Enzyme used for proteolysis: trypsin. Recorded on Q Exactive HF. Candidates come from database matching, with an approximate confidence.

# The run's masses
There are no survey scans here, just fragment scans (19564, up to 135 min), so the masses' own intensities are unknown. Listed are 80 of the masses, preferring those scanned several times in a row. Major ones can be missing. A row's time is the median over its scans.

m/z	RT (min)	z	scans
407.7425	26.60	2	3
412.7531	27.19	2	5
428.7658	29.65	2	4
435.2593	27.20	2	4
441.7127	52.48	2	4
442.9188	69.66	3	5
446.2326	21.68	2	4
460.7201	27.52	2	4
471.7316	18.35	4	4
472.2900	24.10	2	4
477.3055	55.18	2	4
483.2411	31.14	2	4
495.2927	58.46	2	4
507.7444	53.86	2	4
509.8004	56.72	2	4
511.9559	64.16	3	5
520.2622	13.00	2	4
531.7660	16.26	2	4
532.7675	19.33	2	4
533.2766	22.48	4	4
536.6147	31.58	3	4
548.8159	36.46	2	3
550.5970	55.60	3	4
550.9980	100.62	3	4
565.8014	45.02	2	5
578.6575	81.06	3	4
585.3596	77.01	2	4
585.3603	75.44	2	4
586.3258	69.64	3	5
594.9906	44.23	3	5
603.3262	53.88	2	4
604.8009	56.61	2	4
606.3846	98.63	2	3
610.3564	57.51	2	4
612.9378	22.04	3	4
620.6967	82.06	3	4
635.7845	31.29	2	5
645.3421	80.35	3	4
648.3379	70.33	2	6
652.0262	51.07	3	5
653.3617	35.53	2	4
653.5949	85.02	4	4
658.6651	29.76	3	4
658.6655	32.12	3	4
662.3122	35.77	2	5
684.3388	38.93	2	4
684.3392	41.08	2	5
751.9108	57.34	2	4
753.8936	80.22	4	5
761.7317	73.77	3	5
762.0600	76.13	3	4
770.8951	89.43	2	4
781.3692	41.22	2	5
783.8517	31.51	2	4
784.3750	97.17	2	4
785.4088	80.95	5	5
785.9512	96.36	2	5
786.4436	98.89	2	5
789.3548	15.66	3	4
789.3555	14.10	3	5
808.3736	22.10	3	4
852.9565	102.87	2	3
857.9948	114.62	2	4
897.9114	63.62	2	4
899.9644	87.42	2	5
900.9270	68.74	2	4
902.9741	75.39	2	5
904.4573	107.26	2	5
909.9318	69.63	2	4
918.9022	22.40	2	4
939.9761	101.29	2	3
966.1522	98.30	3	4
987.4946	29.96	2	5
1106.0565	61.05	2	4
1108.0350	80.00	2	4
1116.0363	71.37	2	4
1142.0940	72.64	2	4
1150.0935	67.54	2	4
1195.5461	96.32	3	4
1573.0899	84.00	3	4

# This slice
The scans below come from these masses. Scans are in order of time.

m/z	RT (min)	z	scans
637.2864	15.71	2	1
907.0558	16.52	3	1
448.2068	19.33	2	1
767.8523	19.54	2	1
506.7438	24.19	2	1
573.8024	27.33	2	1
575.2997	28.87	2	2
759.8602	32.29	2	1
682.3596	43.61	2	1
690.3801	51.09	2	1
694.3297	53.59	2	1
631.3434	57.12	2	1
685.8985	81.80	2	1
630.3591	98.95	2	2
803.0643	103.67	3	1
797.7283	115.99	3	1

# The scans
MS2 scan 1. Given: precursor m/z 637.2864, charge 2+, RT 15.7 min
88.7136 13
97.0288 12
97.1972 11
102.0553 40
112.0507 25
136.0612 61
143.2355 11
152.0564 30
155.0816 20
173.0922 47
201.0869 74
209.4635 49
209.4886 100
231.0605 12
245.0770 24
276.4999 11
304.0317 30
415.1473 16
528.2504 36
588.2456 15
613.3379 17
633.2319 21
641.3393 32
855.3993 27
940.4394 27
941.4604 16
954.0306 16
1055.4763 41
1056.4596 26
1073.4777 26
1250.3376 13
Likeliest peptide: AENGRLPSDDEA (90%)
Peak labels: b(2) = 201.0869 | a(2) = 173.0922 | b(10) = 1055.4763 | immonium E = 102.0553 | b(5) = 528.2504 | b(6) = 641.3393 | b(9) = 940.4394 | y(10) = 1073.4777 | y(10)-NH3 = 1056.4596 | y(6) = 633.2319 | a(6) = 613.3379 | int PSDD = 415.1473

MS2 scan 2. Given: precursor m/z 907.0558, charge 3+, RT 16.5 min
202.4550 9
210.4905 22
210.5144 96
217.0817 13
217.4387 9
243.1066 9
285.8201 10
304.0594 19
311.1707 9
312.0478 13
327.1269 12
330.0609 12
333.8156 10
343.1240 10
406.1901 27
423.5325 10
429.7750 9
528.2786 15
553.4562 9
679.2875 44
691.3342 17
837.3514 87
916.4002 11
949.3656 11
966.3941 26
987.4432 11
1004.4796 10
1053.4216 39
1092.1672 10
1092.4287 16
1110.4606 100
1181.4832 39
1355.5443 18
Likeliest peptide: ISQQAYNQAGSTDSSAGSEGTGSESGDK (90%)
Peak labels: y(12) = 1110.4606 | y(9) = 837.3514 | y(7) = 679.2875 | y(13) = 1181.4832 | y(11) = 1053.4216 | y(4) = 406.1901 | y(10) = 966.3941 | y(15) = 1355.5443 | b(6) = 691.3342 | y(12)-H2O = 1092.4287 | b(5) = 528.2786 | int TD = 217.0817 | y(10)-NH3 = 949.3656 | b(8)-NH3 = 916.4002 | b(9)-NH3 = 987.4432 | b(9) = 1004.4796 | int NQ = 243.1066 | b(3)-H2O = 311.1707

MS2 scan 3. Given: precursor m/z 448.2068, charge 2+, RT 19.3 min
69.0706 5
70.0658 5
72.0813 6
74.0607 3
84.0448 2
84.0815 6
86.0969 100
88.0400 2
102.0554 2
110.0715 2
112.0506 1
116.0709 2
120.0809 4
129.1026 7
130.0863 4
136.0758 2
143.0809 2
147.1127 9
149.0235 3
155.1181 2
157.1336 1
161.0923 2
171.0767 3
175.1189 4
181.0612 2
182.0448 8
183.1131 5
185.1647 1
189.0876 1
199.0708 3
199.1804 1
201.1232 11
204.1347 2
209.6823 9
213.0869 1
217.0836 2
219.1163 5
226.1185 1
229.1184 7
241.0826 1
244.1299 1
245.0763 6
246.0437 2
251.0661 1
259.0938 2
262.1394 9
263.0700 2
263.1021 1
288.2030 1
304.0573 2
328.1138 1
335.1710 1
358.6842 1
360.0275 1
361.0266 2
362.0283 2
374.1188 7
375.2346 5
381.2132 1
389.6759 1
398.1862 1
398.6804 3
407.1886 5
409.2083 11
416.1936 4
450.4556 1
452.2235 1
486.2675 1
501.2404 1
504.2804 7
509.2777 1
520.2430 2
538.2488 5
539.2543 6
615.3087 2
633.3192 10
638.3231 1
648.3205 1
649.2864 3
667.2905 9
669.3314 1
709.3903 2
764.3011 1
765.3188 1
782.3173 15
Likeliest peptide: IDEEFDK (99%)
Peak labels: immonium L/I = 86.0969 | y(6) = 782.3173 | a(2) = 201.1232 | y(3) = 409.2083 | y(1) = 147.1127 | y(5) = 667.2905 | y(2) = 262.1394 | int DEE = 374.1188 | b(2) = 229.1184 | y(1)-H2O = 129.1026 | int DE = 245.0763 | immonium K-NH3 = 84.0815 | y(4) = 538.2488 | immonium F = 120.0809 | y(1)-NH3 = 130.0863 | y(5)-H2O = 649.2864 | y(4)-H2O = 520.2430 | int EE = 259.0938 | immonium E = 102.0554 | immonium E-H2O = 84.0448 | int DE-CO = 217.0836 | immonium D = 88.0400 | int EE-H2O = 241.0826 | int FD = 263.1021 | y(6)-H2O = 764.3011 | y(2)-H2O = 244.1299

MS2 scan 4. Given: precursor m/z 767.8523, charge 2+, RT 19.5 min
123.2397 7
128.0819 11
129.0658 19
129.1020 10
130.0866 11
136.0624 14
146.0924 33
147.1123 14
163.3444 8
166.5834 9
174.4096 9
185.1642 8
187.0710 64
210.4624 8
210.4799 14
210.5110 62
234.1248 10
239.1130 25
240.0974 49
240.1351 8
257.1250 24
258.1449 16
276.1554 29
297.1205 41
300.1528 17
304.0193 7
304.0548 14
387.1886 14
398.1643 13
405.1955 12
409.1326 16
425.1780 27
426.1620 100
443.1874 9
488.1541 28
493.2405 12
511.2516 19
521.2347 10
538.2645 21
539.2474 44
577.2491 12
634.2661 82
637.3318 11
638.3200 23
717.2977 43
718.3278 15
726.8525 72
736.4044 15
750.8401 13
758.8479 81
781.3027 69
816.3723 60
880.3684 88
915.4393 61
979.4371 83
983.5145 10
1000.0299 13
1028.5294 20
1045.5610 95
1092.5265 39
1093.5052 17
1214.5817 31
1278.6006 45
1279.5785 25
Likeliest peptide: QQGEIVVM(+15.99)GGDEEK (90%)
Peak labels: b(4)-NH3 = 426.1620 | y(8) = 880.3684 | y(9) = 979.4371 | y(6) = 634.2661 | prec-H2O++ = 758.8479 | y(7) = 781.3027 | int GE = 187.0710 | y(9)-CH4SO = 915.4393 | y(8)-CH4SO = 816.3723 | b(2)-NH3 = 240.0974 | y(12) = 1278.6006 | b(5)-NH3 = 539.2474 | b(3)-NH3 = 297.1205 | y(10) = 1092.5265 | y(12)-CH4SO = 1214.5817 | y(2) = 276.1554 | b(4)-H2O = 425.1780 | b(2)-H2O = 239.1130 | b(2) = 257.1250 | b(6)-NH3 = 638.3200 | b(5)-H2O = 538.2645 | y(10)-CH4SO = 1028.5294 | int GEI = 300.1528 | y(2)-H2O = 258.1449 | b(7)-H2O = 736.4044 | y(1) = 147.1123 | y(3)-H2O = 387.1886 | y(3) = 405.1955 | y(5) = 577.2491 | b(6)-H2O = 637.3318 | y(1)-NH3 = 130.0866 | y(1)-H2O = 129.1020 | b(4) = 443.1874

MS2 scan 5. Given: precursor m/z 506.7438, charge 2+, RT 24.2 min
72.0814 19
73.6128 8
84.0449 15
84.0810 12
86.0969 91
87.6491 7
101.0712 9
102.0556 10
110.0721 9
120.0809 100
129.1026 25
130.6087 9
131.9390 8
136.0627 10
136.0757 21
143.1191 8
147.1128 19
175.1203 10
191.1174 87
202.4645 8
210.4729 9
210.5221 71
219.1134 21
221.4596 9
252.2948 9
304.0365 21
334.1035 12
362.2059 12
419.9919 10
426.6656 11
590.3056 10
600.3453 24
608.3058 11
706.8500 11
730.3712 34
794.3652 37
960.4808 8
Likeliest peptide: AFGEM(+15.99)VSQK (95%)
Peak labels: immonium F = 120.0809 | a(2) = 191.1174 | y(7) = 794.3652 | y(7)-CH4SO = 730.3712 | y(1)-H2O = 129.1026 | b(2) = 219.1134 | y(1) = 147.1128 | immonium V = 72.0814 | immonium E-H2O = 84.0449 | immonium K-NH3 = 84.0810 | y(3) = 362.2059 | y(5) = 608.3058 | y(5)-H2O = 590.3056 | immonium E = 102.0556 | immonium Q = 101.0712

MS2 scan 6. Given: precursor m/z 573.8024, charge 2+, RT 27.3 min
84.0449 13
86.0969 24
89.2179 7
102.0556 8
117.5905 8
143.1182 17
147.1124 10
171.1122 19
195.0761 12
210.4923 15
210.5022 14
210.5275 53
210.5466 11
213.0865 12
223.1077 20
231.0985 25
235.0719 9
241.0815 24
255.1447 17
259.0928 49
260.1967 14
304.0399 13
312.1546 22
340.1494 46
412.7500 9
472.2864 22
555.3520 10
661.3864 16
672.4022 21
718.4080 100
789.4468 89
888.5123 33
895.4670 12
Likeliest peptide: EEVAGSSNLLK (99%)
Peak labels: y(7) = 718.4080 | y(8) = 789.4468 | b(2) = 259.0928 | b(3)-H2O = 340.1494 | y(9) = 888.5123 | a(2) = 231.0985 | immonium L/I = 86.0969 | b(2)-H2O = 241.0815 | int VA = 171.1122 | int VA-CO = 143.1182 | y(6) = 661.3864 | y(2) = 260.1967 | immonium E-H2O = 84.0449 | y(1) = 147.1124 | a(1) = 102.0556

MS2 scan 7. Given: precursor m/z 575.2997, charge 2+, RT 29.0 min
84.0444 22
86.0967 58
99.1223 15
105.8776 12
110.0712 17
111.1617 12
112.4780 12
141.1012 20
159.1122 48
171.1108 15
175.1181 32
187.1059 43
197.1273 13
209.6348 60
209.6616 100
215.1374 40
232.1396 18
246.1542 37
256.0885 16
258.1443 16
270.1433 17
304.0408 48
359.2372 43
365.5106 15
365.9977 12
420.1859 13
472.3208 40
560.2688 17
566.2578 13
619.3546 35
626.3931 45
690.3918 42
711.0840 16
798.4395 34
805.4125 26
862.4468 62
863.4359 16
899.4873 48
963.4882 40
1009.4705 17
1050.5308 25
Likeliest peptide: VSTGDAM(+15.99)ILAR (99%)
Peak labels: y(8) = 862.4468 | immonium L/I = 86.0967 | y(9)-CH4SO = 899.4873 | a(2) = 159.1122 | y(6)-CH4SO = 626.3931 | b(2) = 187.1059 | y(3) = 359.2372 | y(6) = 690.3918 | y(9) = 963.4882 | y(4) = 472.3208 | y(2) = 246.1542 | y(5) = 619.3546 | y(8)-CH4SO = 798.4395 | y(1) = 175.1181 | y(7) = 805.4125 | y(10) = 1050.5308 | b(3)-H2O = 270.1433

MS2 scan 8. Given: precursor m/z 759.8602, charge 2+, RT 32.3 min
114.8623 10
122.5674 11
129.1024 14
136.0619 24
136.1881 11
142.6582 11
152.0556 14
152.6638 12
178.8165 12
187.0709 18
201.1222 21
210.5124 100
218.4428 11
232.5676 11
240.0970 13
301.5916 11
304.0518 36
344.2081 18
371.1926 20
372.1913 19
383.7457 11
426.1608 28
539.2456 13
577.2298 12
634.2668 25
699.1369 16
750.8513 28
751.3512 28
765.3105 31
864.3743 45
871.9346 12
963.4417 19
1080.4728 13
Relative to scan 4, this peptide measures about 15.98 Da lighter. Recurring here: scan 4's y(6). Shifted by that mass: that scan's y(7) to 765.3105, y(8) to 864.3743, y(9) to 963.4417.
Likeliest peptide: QQGEIVVMGGDEEK (90%)
Peak labels: y(8) = 864.3743 | y(7) = 765.3105 | b(4)-NH3 = 426.1608 | prec-NH3++ = 751.3512 | prec-H2O++ = 750.8513 | y(6) = 634.2668 | y(9) = 963.4417 | y(1)-H2O = 129.1024 | b(5)-NH3 = 539.2456 | b(2)-NH3 = 240.0970

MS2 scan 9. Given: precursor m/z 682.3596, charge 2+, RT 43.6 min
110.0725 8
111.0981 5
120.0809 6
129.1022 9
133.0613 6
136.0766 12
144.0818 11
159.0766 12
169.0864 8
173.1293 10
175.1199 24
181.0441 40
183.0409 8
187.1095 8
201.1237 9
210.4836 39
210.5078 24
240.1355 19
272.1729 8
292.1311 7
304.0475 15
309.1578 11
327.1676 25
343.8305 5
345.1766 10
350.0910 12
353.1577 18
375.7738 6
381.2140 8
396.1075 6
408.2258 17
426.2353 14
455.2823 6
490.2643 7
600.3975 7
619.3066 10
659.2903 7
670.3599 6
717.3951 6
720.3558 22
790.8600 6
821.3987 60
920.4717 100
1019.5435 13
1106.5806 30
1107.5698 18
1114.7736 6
Likeliest peptide: GTVSVVTTELSDR (99%)
Peak labels: y(8) = 920.4717 | y(7) = 821.3987 | y(10) = 1106.5806 | b(4)-H2O = 327.1676 | y(1) = 175.1199 | y(6) = 720.3558 | b(3)-H2O = 240.1355 | b(5)-H2O = 426.2353 | y(9) = 1019.5435 | b(2) = 159.0766 | y(5) = 619.3066 | int TV-CO = 173.1293 | b(4) = 345.1766 | int TV = 201.1237 | int VS = 187.1095 | y(4) = 490.2643

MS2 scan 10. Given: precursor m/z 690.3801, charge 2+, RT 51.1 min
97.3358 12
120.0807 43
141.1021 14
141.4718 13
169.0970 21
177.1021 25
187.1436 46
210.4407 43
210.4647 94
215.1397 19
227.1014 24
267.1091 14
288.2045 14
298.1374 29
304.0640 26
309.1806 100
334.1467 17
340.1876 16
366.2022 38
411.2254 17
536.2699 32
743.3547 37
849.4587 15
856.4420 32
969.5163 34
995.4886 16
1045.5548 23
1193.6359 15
Likeliest peptide: APEILLGSTSYTK (90%)
Peak labels: y(7) = 743.3547 | b(10) = 969.5163 | y(8) = 856.4420 | b(3) = 298.1374 | b(2) = 169.0970 | b(4) = 411.2254 | int PEI = 340.1876 | y(11)-H2O = 1193.6359 | a(2) = 141.1021

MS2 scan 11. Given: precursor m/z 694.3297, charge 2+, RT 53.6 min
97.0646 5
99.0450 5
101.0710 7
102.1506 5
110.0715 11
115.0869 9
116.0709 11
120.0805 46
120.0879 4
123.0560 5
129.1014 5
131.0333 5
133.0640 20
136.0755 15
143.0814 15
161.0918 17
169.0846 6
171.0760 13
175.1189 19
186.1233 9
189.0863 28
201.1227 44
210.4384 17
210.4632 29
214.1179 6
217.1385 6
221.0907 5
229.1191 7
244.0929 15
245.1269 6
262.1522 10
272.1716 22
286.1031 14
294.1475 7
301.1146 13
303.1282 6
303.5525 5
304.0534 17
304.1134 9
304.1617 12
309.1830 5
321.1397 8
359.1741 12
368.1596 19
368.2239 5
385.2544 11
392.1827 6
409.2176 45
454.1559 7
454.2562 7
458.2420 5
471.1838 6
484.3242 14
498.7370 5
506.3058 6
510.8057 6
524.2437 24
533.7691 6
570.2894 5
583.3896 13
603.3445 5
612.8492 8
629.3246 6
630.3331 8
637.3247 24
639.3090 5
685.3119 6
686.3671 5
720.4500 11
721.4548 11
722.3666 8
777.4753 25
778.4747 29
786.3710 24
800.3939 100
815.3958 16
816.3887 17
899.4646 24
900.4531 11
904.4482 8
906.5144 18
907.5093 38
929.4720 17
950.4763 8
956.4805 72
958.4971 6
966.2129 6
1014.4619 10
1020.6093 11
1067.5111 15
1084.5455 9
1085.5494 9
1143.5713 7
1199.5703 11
Likeliest peptide: STDQGVYLDFSR (99%)
Peak labels: y(6) = 800.3939 | y(8) = 956.4805 | immonium F = 120.0805 | y(3) = 409.2176 | b(2) = 189.0863 | y(4) = 524.2437 | y(5) = 637.3247 | y(7) = 899.4646 | y(1) = 175.1189 | a(2) = 161.0918 | immonium Y = 136.0755 | y(9)-NH3 = 1067.5111 | b(3)-H2O = 286.1031 | b(2)-H2O = 171.0760 | int DQG = 301.1146 | y(10) = 1199.5703 | y(2) = 262.1522 | y(9) iso1 = 1085.5494 | y(9) = 1084.5455 | b(3) = 304.1134 | immonium Q = 101.0710 | y(9)-H2O++ = 533.7691 | y(6)-NH3++ = 392.1827 | prec-H2O++ = 685.3119 | b(5)-H2O = 471.1838 | y(2)-NH3 = 245.1269

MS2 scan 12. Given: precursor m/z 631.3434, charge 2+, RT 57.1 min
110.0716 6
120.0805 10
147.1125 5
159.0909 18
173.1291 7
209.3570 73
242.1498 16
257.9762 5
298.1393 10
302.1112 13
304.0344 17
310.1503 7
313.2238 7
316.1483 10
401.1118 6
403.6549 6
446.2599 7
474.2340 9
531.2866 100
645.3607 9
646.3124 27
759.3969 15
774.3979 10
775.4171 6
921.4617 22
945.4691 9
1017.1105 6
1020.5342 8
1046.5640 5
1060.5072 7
Likeliest peptide: AGLVFEAQLGEK (99%)
Peak labels: y(8) = 921.4617 | b(3) = 242.1498 | immonium F = 120.0805 | y(7) = 774.3979 | y(3)-NH3 = 316.1483 | y(6) = 645.3607 | y(9) = 1020.5342 | y(4) = 446.2599 | y(1) = 147.1125

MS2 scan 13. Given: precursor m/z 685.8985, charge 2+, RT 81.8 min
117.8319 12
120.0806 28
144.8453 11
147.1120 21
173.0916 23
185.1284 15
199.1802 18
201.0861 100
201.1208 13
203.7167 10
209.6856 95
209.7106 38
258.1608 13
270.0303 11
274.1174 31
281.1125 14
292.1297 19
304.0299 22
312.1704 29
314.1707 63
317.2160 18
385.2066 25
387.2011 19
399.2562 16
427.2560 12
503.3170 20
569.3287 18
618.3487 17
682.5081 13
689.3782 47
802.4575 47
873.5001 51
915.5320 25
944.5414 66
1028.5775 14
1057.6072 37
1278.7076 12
Likeliest peptide: AEILAAIADSVAVK (99%)
Peak labels: b(2) = 201.0861 | y(10) = 944.5414 | b(3) = 314.1707 | y(9) = 873.5001 | y(8) = 802.4575 | y(7) = 689.3782 | y(11) = 1057.6072 | a(2) = 173.0916 | y(1) = 147.1120 | y(5) = 503.3170 | b(6) = 569.3287 | y(3) = 317.2160 | y(6) = 618.3487 | y(4)-NH3 = 399.2562 | int LA = 185.1284 | b(4) = 427.2560

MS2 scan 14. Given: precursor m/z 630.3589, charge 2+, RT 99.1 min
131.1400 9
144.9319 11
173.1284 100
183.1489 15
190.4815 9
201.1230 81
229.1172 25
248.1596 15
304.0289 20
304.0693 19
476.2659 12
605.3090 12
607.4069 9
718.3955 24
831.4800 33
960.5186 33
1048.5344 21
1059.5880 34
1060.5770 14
Likeliest peptide: SIVELIEEVTK (99%)
Peak labels: a(2) = 173.1284 | b(2) = 201.1230 | y(9) = 1059.5880 | y(7) = 831.4800 | y(8) = 960.5186 | int VE = 229.1172 | y(6) = 718.3955 | y(2) = 248.1596 | y(5) = 605.3090 | y(4) = 476.2659

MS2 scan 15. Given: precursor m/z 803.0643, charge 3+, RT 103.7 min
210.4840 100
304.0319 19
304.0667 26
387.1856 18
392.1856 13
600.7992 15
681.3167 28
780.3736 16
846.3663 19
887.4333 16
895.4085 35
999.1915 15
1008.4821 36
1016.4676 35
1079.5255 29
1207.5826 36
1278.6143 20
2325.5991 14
Likeliest peptide: AVAEALM(+15.99)ANELAGAALDVFEEEK (90%)
Peak labels: y(8) = 1008.4821 | y(11) = 1207.5826 | b(10) = 1016.4676 | y(7) = 895.4085 | y(9) = 1079.5255 | y(5) = 681.3167 | y(12) = 1278.6143 | y(3)-H2O = 387.1856 | b(9) = 887.4333 | y(6) = 780.3736

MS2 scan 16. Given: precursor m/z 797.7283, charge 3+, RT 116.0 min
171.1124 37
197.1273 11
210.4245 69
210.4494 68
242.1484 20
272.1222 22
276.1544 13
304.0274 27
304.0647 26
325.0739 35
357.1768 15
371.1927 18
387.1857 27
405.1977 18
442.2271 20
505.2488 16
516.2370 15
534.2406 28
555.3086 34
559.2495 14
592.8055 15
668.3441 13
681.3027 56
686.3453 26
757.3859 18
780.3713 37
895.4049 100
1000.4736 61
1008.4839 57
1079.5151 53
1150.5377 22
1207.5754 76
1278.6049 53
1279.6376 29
Compared with scan 15, the neutral mass is about 16.01 Da lighter. Shared peaks include scan 15's y(5), y(6), y(7), y(8), y(9), y(11) and y(12). Shifted by that mass: scan 15's b(10) to 1000.4736.
Likeliest peptide: AVAEALMANELAGAALDVFEEEK (99%)
Peak labels: y(7) = 895.4049 | y(11) = 1207.5754 | b(10) = 1000.4736 | y(8) = 1008.4839 | y(5) = 681.3027 | y(9) = 1079.5151 | y(12) = 1278.6049 | y(6) = 780.3713 | b(2) = 171.1124 | b(6) = 555.3086 | y(4) = 534.2406 | y(3)-H2O = 387.1857 | b(7) = 686.3453 | y(10) = 1150.5377 | int AEA = 272.1222 | b(5) = 442.2271 | b(3) = 242.1484 | b(4) = 371.1927 | b(8) = 757.3859 | y(3) = 405.1977 | y(4)-H2O = 516.2370 | int NEL = 357.1768 | b(7)-H2O = 668.3441 | y(2) = 276.1544

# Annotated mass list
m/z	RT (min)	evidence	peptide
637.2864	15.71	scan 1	AENGRLPSDDEA
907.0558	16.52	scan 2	ISQQAYNQAGSTDSSAGSEGTGSESGDK
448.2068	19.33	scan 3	IDEEFDK
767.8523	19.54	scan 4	QQGEIVVM(+15.99)GGDEEK
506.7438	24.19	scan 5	AFGEM(+15.99)VSQK
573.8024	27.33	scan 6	EEVAGSSNLLK
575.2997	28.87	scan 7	VSTGDAM(+15.99)ILAR
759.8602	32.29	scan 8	QQGEIVVMGGDEEK
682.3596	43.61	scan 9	GTVSVVTTELSDR
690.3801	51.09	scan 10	APEILLGSTSYTK
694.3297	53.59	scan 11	STDQGVYLDFSR
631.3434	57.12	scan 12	AGLVFEAQLGEK
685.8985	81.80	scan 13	AEILAAIADSVAVK
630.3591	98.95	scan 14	SIVELIEEVTK
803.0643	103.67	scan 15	AVAEALM(+15.99)ANELAGAALDVFEEEK
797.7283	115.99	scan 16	AVAEALMANELAGAALDVFEEEK